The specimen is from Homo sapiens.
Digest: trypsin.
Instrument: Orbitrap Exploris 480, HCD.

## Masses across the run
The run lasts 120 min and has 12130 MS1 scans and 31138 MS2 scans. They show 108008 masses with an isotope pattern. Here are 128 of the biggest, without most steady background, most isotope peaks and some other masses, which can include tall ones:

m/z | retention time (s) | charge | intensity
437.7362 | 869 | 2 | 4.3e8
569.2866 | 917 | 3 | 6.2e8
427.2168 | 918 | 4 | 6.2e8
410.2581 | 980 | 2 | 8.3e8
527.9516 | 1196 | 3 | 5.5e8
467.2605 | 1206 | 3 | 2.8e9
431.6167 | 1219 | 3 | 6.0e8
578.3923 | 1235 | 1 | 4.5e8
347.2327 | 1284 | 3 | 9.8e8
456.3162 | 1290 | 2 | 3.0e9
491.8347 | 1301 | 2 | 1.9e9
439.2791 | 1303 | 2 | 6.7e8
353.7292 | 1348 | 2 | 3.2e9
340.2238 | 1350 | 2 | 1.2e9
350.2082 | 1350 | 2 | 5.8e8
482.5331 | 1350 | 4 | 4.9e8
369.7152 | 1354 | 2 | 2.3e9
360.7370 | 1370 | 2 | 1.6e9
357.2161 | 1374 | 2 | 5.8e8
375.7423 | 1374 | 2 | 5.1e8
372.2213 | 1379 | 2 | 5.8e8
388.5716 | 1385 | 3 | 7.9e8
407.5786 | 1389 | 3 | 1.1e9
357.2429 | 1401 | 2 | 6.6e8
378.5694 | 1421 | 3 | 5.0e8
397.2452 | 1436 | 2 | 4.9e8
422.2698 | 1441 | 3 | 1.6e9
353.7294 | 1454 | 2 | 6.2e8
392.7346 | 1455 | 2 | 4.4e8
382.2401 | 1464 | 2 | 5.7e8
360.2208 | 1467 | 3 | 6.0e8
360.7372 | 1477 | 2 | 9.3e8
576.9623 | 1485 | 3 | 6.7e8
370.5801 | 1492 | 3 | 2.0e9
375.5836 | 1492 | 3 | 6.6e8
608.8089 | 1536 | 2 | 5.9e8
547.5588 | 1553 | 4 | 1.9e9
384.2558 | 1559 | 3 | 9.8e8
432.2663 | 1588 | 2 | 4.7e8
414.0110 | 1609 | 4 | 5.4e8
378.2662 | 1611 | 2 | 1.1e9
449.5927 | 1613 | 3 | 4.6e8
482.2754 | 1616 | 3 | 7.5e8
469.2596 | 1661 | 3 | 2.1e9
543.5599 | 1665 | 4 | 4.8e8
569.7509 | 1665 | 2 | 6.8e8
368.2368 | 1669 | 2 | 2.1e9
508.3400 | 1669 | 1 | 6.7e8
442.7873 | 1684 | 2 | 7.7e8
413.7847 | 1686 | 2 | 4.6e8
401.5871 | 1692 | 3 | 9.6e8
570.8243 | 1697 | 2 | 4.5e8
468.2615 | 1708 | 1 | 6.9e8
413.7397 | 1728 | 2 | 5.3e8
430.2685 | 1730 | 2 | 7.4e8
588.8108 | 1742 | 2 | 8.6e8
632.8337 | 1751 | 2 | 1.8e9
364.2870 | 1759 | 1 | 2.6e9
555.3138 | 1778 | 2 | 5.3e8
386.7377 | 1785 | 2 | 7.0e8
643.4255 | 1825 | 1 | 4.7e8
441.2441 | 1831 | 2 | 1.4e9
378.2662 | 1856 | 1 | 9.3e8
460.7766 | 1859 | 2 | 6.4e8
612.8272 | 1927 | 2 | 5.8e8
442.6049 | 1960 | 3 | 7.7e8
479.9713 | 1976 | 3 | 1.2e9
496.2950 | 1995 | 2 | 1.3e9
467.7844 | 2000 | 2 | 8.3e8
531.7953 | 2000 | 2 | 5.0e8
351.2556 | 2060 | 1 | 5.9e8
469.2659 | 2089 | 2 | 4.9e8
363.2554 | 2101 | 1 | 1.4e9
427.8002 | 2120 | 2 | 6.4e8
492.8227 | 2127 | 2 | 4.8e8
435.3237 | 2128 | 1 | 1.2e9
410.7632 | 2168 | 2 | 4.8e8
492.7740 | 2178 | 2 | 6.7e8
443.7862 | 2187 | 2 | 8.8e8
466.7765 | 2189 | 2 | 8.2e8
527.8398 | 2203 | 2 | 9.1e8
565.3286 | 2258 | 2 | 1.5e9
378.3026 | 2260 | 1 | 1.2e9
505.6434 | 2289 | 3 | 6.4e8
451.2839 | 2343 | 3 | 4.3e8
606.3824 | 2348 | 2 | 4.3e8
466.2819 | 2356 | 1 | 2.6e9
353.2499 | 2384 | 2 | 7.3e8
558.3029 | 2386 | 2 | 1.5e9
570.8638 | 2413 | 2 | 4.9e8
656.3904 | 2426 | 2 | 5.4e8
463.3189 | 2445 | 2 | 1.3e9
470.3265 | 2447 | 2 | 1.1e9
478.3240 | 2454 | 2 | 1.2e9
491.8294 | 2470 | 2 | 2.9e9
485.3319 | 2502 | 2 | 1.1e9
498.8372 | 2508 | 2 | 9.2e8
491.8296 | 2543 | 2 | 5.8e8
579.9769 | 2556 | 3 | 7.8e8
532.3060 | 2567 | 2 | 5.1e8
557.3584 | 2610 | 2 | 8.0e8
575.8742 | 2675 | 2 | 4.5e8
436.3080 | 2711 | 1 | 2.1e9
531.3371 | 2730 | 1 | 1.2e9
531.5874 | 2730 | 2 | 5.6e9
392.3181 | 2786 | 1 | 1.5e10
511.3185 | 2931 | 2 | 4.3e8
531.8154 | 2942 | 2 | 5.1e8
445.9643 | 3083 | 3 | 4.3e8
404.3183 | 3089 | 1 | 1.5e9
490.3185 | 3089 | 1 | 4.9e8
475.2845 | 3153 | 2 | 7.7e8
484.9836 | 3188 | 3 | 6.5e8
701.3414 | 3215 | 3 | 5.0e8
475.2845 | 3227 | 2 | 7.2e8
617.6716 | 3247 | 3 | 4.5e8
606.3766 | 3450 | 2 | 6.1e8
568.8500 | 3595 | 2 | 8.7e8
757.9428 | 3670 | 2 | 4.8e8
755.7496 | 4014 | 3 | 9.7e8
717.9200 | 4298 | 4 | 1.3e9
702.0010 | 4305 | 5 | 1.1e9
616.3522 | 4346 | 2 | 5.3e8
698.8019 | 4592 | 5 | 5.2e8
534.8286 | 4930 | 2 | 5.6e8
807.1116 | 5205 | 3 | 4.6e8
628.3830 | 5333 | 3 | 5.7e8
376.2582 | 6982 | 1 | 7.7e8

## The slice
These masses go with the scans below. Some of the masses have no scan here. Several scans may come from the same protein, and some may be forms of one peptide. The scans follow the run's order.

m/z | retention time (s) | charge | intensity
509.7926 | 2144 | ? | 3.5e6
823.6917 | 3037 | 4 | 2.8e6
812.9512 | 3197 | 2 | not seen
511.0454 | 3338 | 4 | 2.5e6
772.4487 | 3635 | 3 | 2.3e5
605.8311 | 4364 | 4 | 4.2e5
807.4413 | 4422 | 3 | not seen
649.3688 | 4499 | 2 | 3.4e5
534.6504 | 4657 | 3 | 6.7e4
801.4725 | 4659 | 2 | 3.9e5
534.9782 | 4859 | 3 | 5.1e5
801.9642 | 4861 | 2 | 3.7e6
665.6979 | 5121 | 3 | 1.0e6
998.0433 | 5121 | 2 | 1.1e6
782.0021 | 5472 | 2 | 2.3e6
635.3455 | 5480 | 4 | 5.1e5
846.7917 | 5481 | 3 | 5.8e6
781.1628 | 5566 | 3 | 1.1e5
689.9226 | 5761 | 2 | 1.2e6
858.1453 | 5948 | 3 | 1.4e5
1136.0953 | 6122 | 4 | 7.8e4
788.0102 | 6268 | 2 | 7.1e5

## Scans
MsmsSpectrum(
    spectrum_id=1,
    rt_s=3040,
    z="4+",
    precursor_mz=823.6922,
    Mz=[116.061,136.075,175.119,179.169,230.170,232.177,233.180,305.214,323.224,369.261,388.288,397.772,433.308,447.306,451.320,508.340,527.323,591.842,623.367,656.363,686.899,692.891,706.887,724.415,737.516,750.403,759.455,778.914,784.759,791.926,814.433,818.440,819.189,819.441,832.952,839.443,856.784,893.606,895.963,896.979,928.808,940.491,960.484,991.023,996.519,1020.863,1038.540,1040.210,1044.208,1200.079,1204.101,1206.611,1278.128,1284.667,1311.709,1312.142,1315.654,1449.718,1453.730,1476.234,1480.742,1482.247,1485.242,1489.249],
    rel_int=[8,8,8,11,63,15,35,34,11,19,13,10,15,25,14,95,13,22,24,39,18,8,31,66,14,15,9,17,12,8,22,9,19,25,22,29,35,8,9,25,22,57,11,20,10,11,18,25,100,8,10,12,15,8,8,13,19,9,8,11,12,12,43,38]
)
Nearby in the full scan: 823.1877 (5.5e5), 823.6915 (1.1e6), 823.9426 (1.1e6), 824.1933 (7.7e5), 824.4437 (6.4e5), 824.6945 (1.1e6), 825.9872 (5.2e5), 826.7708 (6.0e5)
What each peak is:
136.075: immonium Y
305.214: intact tag
369.261: b1++
397.772: b2++
433.308: y1-H2O
447.306: b3++
451.320: y1
508.340: y2
527.323: b4++
591.842: b5++
623.367: y3
656.363: b6++
686.899: y7++
706.887: b7++
724.415: y4
737.516: b1
750.403: b8++
778.914: b9++
784.759: b13+++
814.433: b10++
818.440: b14+++
819.189: parent-H2O++++
819.441: parent-NH3++++
832.952: y9++
839.443: y5
856.784: b15+++
893.606: b3
895.963: b11++
896.979: y11++
928.808: b17+++
940.491: y6
960.484: b12++
991.023: y13++
1200.079: y16++
1278.128: y18++
1284.667: b15++
1311.709: b6
Matches:
1. (tmtpro)-K(tmtpro)GVC(cam)EETSGAYEK(tmtpro)TDTDGK(tmtpro) - 0.99
Protein: Protein AMBP (AMBP, P02760)

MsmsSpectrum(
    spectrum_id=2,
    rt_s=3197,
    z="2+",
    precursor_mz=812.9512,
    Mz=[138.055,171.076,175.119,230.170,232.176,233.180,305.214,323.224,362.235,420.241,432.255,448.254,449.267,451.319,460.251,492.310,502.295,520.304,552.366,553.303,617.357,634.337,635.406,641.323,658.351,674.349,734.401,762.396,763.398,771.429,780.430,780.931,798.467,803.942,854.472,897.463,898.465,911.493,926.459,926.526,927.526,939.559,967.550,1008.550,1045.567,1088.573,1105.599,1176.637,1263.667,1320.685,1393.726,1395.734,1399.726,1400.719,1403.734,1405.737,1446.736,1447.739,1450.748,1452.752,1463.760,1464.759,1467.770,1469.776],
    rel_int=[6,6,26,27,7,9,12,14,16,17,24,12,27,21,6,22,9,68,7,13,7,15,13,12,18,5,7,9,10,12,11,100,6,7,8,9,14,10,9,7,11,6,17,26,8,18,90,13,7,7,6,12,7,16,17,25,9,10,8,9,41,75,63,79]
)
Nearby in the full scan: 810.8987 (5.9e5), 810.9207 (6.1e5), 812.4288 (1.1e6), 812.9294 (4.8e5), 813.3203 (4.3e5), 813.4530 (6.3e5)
What each peak is:
175.119: y1
305.214: intact tag
362.235: b1
432.255: y4
448.254: internal-PPGPV
449.267: b2
492.310: a3
502.295: b3-H2O
520.304: b3
553.303: y11++
617.357: b4
641.323: y6-NH3
658.351: y6
771.429: b6
803.942: parent-H2O++
854.472: y8
911.493: y9
939.559: a8
967.550: b8
1008.550: y10
1088.573: y11-NH3
1105.599: y11
1176.637: y12
1263.667: y13
Matches:
1. (tmtpro)-GSAPPGPVPEGSIR - 0.99
Protein: Glutathione S-transferase omega-1 (GSTO1, P78417)

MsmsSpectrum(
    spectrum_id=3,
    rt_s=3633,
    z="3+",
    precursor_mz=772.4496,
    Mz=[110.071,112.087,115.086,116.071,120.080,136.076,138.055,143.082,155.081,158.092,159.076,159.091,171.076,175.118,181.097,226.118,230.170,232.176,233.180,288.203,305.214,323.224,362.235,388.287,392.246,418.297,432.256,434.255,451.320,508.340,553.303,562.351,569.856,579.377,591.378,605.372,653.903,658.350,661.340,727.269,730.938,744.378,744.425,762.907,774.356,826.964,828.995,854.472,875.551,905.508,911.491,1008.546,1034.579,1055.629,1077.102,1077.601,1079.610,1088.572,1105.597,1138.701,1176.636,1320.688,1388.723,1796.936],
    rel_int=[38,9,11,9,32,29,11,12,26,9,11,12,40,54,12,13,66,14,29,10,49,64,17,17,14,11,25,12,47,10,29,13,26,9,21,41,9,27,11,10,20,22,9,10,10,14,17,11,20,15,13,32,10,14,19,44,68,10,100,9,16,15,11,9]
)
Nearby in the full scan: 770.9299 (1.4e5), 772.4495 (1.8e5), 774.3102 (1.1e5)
What each peak is:
112.087: immonium R-NH3
158.092: y1-NH3
175.118: y1
288.203: y2
305.214: intact tag
392.246: b1
432.256: y4
553.303: y11++
562.351: b3
569.856: b6++
605.372: b7++
653.903: b8++
658.350: y6
730.938: b10++
828.995: b12++
854.472: y8
905.508: y16++
911.491: y9
1008.546: y10
1088.572: y11-NH3
1105.597: y11
1138.701: b6
1176.636: y12
1320.688: y14
Matches:
1. (tmtpro)-SLGK(tmtpro)GSAPPGPVPEGSIR as its M+1 isotope - 0.99
Protein: Glutathione S-transferase omega-1 (GSTO1, P78417)

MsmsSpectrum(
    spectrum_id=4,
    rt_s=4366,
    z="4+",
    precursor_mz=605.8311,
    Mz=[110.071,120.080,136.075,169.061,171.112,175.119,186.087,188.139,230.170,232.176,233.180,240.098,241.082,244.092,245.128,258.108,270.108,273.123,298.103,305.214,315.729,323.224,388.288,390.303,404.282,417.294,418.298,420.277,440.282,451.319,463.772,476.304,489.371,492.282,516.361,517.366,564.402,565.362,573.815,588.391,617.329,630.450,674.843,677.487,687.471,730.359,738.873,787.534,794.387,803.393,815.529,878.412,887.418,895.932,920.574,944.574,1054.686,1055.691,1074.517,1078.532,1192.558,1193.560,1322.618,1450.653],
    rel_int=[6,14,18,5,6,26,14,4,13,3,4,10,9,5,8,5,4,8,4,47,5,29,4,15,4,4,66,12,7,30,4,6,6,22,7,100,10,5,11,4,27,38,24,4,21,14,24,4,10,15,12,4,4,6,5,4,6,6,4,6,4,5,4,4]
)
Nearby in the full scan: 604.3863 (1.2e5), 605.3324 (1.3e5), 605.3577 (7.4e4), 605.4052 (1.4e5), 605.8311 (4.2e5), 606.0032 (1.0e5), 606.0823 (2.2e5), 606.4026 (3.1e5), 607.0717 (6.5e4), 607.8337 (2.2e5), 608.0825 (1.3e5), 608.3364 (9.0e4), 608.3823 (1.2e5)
What each peak is:
120.080: immonium F
136.075: immonium Y
171.112: internal-LG
175.119: y1
186.087: internal-GQ
240.098: internal-QE-H2O
244.092: internal-QD
258.108: internal-QE
305.214: intact tag
390.303: a1
418.298: b1
463.772: y5++
489.371: a2
492.282: y6++
517.366: b2
573.815: y7++
617.329: y8++
630.450: b3
674.843: y9++
687.471: b4
730.359: y10-NH3++
738.873: y10++
787.534: a5
794.387: y11-H2O++
803.393: y11++
815.529: b5
887.418: y13-NH3++
895.932: y13++
944.574: b6
Matches:
1. (tmtpro)-IVLGQEQDSYGGK(tmtpro)FDR - 0.99
Protein: Serum amyloid P-component (APCS, P02743)

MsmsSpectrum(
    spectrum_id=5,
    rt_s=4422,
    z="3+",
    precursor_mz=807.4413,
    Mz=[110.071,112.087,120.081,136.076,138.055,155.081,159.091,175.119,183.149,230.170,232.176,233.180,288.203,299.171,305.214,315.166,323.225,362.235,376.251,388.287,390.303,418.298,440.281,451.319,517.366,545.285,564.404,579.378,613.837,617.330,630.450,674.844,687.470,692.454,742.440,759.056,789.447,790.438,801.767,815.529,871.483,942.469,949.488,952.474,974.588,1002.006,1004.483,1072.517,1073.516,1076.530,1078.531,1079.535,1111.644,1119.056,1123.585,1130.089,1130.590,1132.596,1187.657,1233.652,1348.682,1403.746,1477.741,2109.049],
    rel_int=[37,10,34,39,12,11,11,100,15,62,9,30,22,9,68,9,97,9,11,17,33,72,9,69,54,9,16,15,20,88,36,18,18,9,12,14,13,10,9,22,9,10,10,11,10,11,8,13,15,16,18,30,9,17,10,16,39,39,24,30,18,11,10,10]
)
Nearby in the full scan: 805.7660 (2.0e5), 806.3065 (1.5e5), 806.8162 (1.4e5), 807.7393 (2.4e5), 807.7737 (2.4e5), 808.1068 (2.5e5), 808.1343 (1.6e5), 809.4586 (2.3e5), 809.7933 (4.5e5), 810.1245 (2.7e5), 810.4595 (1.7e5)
The same neutral mass as scan 4, in a different charge state. Shared peaks include that scan's b1, b2, b3, b4, b5, y1, y8++ and y9++.
What each peak is:
112.087: immonium R-NH3
120.081: immonium F
136.076: immonium Y
175.119: y1
299.171: internal-LGQ
305.214: intact tag
390.303: a1
418.298: b1
517.366: b2
617.330: y8++
630.450: b3
674.844: y9++
687.470: b4
801.767: parent-NH3+++
815.529: b5
952.474: y14++
1002.006: y15++
1187.657: b8
1233.652: y8
1348.682: y9
1477.741: b11-NH3
Matches:
1. (tmtpro)-IVLGQEQDSYGGK(tmtpro)FDR - 0.98
Protein: Serum amyloid P-component (APCS, P02743)

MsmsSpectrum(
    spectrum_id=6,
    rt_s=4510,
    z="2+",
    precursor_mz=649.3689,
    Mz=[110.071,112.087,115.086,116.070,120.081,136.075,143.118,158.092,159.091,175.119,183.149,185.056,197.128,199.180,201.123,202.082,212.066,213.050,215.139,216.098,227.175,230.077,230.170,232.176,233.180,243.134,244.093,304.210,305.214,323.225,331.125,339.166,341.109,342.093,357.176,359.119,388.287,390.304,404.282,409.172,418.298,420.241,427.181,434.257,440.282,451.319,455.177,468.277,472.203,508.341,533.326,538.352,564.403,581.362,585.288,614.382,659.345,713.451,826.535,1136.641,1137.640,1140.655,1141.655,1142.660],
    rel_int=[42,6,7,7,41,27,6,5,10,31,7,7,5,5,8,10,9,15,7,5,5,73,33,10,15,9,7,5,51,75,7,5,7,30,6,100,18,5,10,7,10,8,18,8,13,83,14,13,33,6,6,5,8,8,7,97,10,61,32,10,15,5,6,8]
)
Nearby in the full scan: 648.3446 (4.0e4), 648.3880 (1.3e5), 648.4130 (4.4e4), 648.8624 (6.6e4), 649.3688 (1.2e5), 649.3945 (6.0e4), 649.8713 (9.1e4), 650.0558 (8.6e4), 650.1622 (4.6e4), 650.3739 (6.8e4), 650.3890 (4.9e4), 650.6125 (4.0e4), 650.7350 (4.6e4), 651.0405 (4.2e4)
What each peak is:
136.075: immonium Y
199.180: internal-LL-CO
202.082: a2
212.066: b2-H2O
213.050: b2-NH3
215.139: internal-EL-CO
216.098: internal-NE-CO
227.175: internal-LL
230.077: b2
243.134: internal-EL
244.093: internal-NE
305.214: intact tag
331.125: a3
339.166: internal-NEL-H2O
341.109: b3-H2O
342.093: b3-NH3
357.176: internal-NEL
359.119: b3
451.319: y1
455.177: b4-NH3
472.203: b4
585.288: b5
614.382: y2
713.451: y3
826.535: y4
Matches:
1. DNELLVYK(tmtpro) - 0.99
Protein: Serum amyloid P-component (APCS, P02743)

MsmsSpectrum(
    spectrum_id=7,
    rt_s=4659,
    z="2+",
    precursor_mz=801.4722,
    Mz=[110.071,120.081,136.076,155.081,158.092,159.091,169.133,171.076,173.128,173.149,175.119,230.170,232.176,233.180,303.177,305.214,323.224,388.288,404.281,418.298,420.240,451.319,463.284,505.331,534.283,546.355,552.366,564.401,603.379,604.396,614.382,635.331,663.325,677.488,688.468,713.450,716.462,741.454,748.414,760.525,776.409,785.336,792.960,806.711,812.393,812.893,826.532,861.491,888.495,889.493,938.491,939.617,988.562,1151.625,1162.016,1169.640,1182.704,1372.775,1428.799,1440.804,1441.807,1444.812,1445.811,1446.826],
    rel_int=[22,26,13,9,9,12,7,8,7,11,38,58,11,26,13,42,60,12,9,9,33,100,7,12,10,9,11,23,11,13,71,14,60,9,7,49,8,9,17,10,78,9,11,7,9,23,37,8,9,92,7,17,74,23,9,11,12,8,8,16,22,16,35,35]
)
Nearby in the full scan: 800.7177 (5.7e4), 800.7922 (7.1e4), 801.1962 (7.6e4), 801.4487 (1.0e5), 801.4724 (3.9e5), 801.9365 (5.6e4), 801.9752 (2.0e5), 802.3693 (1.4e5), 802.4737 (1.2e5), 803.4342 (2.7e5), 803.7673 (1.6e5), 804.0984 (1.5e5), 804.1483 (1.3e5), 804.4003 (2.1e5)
Relative to scan 6, the neutral mass is about 304.21 Da heavier. Shared peaks include that scan's y1, y2, y3 and y4. Shifted by that mass: that scan's b2 to 534.283, b3 to 663.325, b4 to 776.409, b5 to 889.493.
What each peak is:
136.076: immonium Y
305.214: intact tag
420.240: b1
451.319: y1
534.283: b2
614.382: y2
635.331: a3
663.325: b3
713.450: y3
748.414: a4
776.409: b4
792.960: parent-NH3++
826.532: y4
889.493: b5
939.617: y5
988.562: b6
1151.625: b7
1182.704: y7
Matches:
1. (tmtpro)-DNELLVYK(tmtpro) - 0.99
Protein: Serum amyloid P-component (APCS, P02743)

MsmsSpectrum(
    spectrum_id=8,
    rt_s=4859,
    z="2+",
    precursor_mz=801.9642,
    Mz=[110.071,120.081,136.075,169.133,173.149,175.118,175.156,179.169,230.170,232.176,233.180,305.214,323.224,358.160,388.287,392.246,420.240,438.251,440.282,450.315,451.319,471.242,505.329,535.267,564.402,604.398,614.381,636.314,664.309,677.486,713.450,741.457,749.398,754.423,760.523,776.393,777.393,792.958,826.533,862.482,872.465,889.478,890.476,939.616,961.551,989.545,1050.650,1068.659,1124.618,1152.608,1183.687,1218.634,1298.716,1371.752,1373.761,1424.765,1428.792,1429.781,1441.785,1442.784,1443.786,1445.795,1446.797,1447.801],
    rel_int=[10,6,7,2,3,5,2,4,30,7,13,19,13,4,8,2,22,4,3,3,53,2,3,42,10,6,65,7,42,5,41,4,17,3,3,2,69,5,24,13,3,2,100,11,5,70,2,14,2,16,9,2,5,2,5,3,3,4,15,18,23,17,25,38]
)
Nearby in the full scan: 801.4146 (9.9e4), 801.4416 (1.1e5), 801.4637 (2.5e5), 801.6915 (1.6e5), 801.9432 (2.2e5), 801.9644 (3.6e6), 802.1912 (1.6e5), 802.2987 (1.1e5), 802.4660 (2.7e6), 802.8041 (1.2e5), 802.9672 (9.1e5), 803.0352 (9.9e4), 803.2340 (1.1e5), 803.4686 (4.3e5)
Relative to scan 7, the neutral mass is about 0.98 Da heavier. Recurring here: scan 7's b1, y1, y2, y3, y4 and y5. Shifted by that mass: that scan's b2 to 535.267, b3 to 664.309, b4 to 777.393, b5 to 890.476, b6 to 989.545.
What each peak is:
136.075: immonium Y
305.214: intact tag
358.160: internal-N(deam)EL
392.246: a1
420.240: b1
451.319: y1
471.242: internal-N(deam)ELL
535.267: b2
614.381: y2
636.314: a3
664.309: b3
713.450: y3
749.398: a4
777.393: b4
792.958: parent-H2O++
826.533: y4
862.482: a5
872.465: b5-H2O
890.476: b5
939.616: y5
961.551: a6
989.545: b6
1050.650: y6-H2O
1068.659: y6
1124.618: a7
1152.608: b7
1183.687: y7
Matches:
1. (tmtpro)-DN(deam)ELLVYK(tmtpro) - 0.99
Protein: Serum amyloid P-component (APCS, P02743)

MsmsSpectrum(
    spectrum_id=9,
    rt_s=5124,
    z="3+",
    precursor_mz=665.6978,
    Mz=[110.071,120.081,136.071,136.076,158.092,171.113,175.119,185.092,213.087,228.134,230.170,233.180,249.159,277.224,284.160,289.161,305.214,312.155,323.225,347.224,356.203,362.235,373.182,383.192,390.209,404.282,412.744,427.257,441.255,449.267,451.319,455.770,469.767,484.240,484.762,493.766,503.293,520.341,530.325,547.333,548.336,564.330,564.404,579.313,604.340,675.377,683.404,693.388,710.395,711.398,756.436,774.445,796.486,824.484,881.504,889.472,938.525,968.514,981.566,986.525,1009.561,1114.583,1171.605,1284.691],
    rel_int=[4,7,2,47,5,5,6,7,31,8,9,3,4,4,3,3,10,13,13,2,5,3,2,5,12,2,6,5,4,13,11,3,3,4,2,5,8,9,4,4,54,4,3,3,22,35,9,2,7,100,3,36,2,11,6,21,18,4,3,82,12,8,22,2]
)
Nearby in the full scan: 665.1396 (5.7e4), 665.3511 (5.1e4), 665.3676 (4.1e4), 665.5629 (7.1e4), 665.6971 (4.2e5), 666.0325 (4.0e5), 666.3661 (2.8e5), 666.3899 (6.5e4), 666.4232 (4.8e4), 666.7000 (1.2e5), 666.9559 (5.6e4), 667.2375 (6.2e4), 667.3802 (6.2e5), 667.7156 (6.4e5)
What each peak is:
136.076: immonium Y
158.092: y1-NH3
171.113: internal-IG
175.119: y1
185.092: internal-PD-CO
213.087: internal-PD
228.134: internal-IGG
289.161: y3
305.214: intact tag
312.155: internal-PDV
362.235: b1
373.182: y4-NH3
383.192: internal-APDV
390.209: y4
449.267: b2
484.240: internal-PDVAT
484.762: y10-H2O++
493.766: y10++
503.293: y5
520.341: a3
530.325: b3-H2O
548.336: b3
604.340: y6
675.377: y7
683.404: a4
693.388: b4-H2O
711.398: b4
756.436: y8-H2O
774.445: y8
796.486: a5
824.484: b5
881.504: b6
889.472: y9
938.525: b7
968.514: y10-H2O
981.566: a8
986.525: y10
1009.561: b8
1114.583: y12
1171.605: y13
1284.691: y14
Matches:
1. (tmtpro)-GSVYIGGAPDVATLTGGR - 0.99
Protein: Basement membrane-specific heparan sulfate proteoglycan core protein (HSPG2, P98160)

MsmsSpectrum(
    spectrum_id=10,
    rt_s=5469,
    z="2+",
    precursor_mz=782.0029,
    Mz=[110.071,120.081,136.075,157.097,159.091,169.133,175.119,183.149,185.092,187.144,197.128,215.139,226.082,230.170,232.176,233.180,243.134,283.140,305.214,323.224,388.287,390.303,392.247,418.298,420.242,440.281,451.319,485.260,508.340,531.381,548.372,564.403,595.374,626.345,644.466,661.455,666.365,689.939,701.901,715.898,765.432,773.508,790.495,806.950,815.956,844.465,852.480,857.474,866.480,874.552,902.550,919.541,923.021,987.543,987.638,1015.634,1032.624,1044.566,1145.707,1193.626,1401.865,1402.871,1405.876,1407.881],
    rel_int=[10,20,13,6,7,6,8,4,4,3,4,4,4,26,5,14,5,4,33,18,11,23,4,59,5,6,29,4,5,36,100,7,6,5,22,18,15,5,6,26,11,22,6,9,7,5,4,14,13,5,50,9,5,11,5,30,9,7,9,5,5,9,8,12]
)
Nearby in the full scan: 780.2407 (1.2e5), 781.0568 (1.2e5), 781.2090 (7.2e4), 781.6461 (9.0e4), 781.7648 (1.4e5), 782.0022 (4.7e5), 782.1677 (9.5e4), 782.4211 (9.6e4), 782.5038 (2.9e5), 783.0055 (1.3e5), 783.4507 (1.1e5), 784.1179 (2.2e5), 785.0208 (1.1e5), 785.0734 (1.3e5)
What each peak is:
215.139: internal-IE-CO
243.134: internal-IE
305.214: intact tag
390.303: a1
418.298: b1
451.319: y1
485.260: internal-IIEE
531.381: b2
548.372: y2
644.466: b3
661.455: y3
773.508: b4
790.495: y4
874.552: a5
902.550: b5
919.541: y5
987.638: a6
1015.634: b6
1032.624: y6
1145.707: y7
Matches:
1. (tmtpro)-IIIEELPK(tmtpro) - 0.99
Protein: Collagen triple helix repeat-containing protein 1 (CTHRC1, Q96CG8)

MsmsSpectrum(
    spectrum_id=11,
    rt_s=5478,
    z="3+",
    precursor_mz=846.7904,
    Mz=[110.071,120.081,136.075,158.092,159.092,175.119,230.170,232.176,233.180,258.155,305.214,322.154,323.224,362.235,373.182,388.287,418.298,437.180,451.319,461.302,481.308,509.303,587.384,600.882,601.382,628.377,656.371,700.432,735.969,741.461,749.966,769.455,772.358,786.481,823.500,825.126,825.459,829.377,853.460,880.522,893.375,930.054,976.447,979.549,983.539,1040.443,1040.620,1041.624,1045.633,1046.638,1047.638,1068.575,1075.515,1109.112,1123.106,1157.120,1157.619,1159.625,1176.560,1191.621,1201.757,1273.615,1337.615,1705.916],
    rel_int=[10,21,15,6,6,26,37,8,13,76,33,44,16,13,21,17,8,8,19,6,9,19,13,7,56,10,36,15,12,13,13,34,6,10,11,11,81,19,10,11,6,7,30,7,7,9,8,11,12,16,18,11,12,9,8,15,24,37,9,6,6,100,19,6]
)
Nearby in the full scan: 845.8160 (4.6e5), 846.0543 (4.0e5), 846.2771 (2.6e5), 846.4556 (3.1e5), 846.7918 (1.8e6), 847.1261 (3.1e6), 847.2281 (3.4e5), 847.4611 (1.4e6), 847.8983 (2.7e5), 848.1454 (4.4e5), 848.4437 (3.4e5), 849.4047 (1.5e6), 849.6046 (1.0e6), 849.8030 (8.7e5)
What each peak is:
120.081: immonium F
158.092: y1-NH3
175.119: y1
258.155: y2-CH4SO
305.214: intact tag
322.154: y2
362.235: b1
373.182: y3-CH4SO
437.180: y3
481.308: a2
509.303: b2
601.382: b5++
628.377: a3
656.371: b3
700.432: b7++
741.461: a4
749.966: b8++
769.455: b4
772.358: y7-CH4SO
823.500: b9++
825.459: parent-CH4SO+++
829.377: y8-CH4SO
880.522: b11++
893.375: y8
930.054: b12++
976.447: y9-CH4SO
1040.443: y9
1075.515: y10-CH4SO
1109.112: b15++
1176.560: y11-CH4SO
1201.757: b5
1273.615: y12-CH4SO
1337.615: y12
1705.916: y13-CH4SO
Matches:
1. (tmtpro)-GFFIK(tmtpro)PTVFGGVQDDM(ox)R - 0.99
Protein: Aldehyde dehydrogenase X, mitochondrial (ALDH1B1, P30837)

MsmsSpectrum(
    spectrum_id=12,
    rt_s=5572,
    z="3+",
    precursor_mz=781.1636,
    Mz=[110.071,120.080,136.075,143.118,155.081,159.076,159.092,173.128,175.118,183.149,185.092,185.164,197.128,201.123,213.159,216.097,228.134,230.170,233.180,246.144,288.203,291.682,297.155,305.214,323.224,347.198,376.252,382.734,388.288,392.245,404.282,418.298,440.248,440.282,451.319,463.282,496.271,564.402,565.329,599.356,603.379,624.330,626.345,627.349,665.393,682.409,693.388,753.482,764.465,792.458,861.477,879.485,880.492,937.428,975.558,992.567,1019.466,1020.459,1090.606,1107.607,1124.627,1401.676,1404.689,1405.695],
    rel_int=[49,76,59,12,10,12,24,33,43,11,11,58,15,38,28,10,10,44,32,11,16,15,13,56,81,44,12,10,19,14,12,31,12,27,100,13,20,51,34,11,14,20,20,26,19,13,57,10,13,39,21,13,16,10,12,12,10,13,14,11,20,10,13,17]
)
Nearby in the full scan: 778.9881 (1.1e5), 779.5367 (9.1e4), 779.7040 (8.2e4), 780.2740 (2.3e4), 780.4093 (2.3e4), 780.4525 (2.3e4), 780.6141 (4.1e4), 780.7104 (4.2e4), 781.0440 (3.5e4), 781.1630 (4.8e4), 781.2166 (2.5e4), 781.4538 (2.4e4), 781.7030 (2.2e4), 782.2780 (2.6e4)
What each peak is: none made
Matches: unknown

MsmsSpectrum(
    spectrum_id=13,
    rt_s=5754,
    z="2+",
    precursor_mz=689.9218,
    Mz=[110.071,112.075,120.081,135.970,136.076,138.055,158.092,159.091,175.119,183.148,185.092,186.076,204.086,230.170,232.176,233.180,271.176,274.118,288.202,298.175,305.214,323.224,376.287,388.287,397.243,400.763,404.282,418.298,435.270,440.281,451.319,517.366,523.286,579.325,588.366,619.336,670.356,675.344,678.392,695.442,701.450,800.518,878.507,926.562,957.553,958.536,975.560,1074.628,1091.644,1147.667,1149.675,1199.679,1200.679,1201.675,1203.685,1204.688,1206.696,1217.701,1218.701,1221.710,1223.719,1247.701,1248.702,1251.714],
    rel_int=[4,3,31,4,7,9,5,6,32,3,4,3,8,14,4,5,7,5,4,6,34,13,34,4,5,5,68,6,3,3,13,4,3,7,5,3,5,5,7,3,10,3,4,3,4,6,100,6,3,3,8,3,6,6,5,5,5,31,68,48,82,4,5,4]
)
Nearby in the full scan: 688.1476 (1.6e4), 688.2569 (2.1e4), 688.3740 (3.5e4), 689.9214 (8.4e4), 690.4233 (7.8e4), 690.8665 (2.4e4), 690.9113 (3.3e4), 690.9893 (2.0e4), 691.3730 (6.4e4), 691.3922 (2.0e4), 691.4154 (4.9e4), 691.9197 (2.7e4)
What each peak is:
120.081: immonium F
158.092: y1-NH3
175.119: y1
185.092: internal-PS
271.176: y2-NH3
288.202: y2
298.175: internal-PSL
305.214: intact tag
376.287: a1
397.243: internal-PSLV
404.282: b1
435.270: y3
579.325: y5
588.366: b3
678.392: y6
701.450: b4
800.518: b5
878.507: y8
926.562: b7-H2O
957.553: y9-H2O
958.536: y9-NH3
975.560: y9
1091.644: b8
Matches:
1. (tmtpro)-VPSLVGSFIR - 0.99
Protein: Glutathione S-transferase omega-1 (GSTO1, P78417)

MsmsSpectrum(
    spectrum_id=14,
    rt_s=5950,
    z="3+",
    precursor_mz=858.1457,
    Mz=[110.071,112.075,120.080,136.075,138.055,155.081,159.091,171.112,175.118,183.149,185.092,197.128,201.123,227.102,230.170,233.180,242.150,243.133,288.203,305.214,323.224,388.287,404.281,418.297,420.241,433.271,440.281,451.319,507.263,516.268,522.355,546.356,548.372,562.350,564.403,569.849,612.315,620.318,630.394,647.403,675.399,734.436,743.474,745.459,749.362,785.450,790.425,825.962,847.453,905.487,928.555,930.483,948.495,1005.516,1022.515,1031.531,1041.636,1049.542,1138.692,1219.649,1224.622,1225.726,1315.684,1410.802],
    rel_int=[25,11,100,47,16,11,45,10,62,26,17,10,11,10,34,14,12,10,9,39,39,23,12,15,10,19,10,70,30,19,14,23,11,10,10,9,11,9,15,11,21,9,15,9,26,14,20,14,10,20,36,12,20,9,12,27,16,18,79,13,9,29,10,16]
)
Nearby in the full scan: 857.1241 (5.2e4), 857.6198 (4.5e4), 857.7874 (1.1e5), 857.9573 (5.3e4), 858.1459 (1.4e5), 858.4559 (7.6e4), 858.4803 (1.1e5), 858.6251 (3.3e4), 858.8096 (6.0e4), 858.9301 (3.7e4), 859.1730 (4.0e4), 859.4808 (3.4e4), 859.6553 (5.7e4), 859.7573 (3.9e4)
What each peak is:
175.118: y1
288.203: y2
305.214: intact tag
433.271: b1
546.356: b2
569.849: y10++
630.394: y5
647.403: a3
675.399: b3
743.474: y6
790.425: b4
847.453: b5
928.555: y8
930.483: b6-H2O
948.495: b6
1031.531: b7-H2O
1041.636: y9
1049.542: b7
1138.692: y10
1219.649: b9
1225.726: y11
1410.802: y13
Matches:
1. (tmtpro)-QLEN(deam)GTTLGQSPLGQIQLTIR - 0.99
Protein: Extended synaptotagmin-2 (ESYT2, A0FGR8)

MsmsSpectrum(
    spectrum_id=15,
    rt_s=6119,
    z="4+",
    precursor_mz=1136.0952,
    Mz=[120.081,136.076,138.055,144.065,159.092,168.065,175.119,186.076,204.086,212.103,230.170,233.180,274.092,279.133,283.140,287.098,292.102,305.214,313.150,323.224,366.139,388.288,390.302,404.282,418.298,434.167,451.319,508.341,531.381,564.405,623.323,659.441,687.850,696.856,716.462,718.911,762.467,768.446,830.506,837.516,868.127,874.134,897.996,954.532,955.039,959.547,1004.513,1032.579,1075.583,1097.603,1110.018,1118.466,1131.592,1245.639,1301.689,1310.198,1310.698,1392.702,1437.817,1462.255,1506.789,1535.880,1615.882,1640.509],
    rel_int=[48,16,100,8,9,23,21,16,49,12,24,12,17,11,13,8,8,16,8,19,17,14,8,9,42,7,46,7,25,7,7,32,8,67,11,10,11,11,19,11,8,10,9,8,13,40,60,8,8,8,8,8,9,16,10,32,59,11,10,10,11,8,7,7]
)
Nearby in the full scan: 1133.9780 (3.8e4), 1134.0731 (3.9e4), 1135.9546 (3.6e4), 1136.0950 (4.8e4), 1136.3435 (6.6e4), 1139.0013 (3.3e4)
What each peak is:
120.081: immonium F
136.076: immonium Y
175.119: y1
287.098: internal-N(deam)GN
305.214: intact tag
313.150: internal-PNT
390.302: a1
418.298: b1
434.167: internal-N(deam)GNF
531.381: b2
659.441: b3
716.462: b4
718.911: y9++
768.446: y10++
830.506: b5
897.996: y12++
954.532: y13++
955.039: y13++ M+1
959.547: b6
1004.513: y8
1032.579: y15++
1131.592: b8
1245.639: b9
1301.689: y20-NH3++
1310.198: y20++
1310.698: y20++ M+1
1392.702: b10
1535.880: y10
Matches:
1. (tmtpro)-ILQGNEN(deam)GNFIISTDPNTNEGVLC(cam)VVK(tmtpro)PLNYEVNR as its M+1 isotope - 0.90
Protein: Desmocollin-1 (DSC1, Q08554), a common contaminant

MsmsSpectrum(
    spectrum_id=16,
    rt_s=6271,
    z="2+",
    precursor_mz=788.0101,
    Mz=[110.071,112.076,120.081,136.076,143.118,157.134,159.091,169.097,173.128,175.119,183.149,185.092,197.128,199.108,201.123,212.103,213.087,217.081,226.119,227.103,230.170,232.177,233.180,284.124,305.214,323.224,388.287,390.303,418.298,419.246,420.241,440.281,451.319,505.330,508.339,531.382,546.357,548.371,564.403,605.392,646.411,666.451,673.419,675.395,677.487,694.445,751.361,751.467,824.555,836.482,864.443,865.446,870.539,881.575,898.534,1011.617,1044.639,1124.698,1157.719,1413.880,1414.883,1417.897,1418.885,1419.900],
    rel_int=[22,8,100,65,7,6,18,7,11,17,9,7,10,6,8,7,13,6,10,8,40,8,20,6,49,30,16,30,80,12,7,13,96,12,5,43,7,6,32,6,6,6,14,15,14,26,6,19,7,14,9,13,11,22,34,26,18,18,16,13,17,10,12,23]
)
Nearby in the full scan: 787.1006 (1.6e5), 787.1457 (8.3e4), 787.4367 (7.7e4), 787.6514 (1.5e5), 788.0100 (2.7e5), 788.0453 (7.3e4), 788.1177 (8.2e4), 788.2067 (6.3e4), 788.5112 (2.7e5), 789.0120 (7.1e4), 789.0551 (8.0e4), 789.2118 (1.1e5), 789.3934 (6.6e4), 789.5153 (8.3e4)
What each peak is:
120.081: immonium F
136.076: immonium Y
305.214: intact tag
390.303: a1
418.298: b1
451.319: y1
531.382: b2
564.403: y2
666.451: a3
677.487: y3
694.445: b3
751.467: b4
824.555: y4
870.539: a5
881.575: y5
898.534: b5
1011.617: b6
1044.639: y6
1124.698: b7
1157.719: y7
Matches:
1. (tmtpro)-LLYGFLIK(tmtpro) - 0.99
Protein: Nicastrin (NCSTN, Q92542)

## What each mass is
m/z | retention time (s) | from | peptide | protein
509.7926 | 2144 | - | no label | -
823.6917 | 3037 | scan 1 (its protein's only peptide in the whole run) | (tmtpro)-K(tmtpro)GVC(cam)EETSGAYEK(tmtpro)TDTDGK(tmtpro) | AMBP (rests on one peptide)
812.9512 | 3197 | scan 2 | (tmtpro)-GSAPPGPVPEGSIR | GSTO1
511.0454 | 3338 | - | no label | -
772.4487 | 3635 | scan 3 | (tmtpro)-SLGK(tmtpro)GSAPPGPVPEGSIR as its M+1 isotope | GSTO1
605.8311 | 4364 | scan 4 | (tmtpro)-IVLGQEQDSYGGK(tmtpro)FDR | APCS
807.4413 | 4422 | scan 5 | (tmtpro)-IVLGQEQDSYGGK(tmtpro)FDR | APCS
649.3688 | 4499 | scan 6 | DNELLVYK(tmtpro) | APCS
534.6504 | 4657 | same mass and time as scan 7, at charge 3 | (tmtpro)-DNELLVYK(tmtpro) | APCS
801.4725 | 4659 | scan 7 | (tmtpro)-DNELLVYK(tmtpro) | APCS
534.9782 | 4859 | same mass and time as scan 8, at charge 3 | (tmtpro)-DN(deam)ELLVYK(tmtpro) | APCS
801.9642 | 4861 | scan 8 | (tmtpro)-DN(deam)ELLVYK(tmtpro) | APCS
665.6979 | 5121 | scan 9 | (tmtpro)-GSVYIGGAPDVATLTGGR | HSPG2
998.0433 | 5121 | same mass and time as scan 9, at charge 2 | (tmtpro)-GSVYIGGAPDVATLTGGR | HSPG2
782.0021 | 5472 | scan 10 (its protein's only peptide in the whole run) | (tmtpro)-IIIEELPK(tmtpro) | CTHRC1 (rests on one peptide)
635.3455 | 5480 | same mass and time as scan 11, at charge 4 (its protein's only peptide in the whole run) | (tmtpro)-GFFIK(tmtpro)PTVFGGVQDDM(ox)R | ALDH1B1 (rests on one peptide)
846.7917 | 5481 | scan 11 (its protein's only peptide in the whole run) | (tmtpro)-GFFIK(tmtpro)PTVFGGVQDDM(ox)R | ALDH1B1 (rests on one peptide)
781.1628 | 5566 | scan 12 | no label | -
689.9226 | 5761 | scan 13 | (tmtpro)-VPSLVGSFIR | GSTO1
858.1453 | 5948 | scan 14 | (tmtpro)-QLEN(deam)GTTLGQSPLGQIQLTIR | ESYT2
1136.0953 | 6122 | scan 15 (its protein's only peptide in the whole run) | (tmtpro)-ILQGNEN(deam)GNFIISTDPNTNEGVLC(cam)VVK(tmtpro)PLNYEVNR as its M+1 isotope | DSC1, a contaminant (rests on one peptide)
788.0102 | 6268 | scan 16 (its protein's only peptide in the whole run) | (tmtpro)-LLYGFLIK(tmtpro) | NCSTN (rests on one peptide)

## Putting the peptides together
- Scans 2, 3 and 13: 3 peptides of Glutathione S-transferase omega-1 (GSTO1, P78417). These scans cover residues 8-25 and 123-132 of its 241 residues.
- Scans 4, 5, 6, 7 and 8: 2 peptides of Serum amyloid P-component (APCS, P02743). These scans cover residues 77-84 and 150-165 of its 223 residues.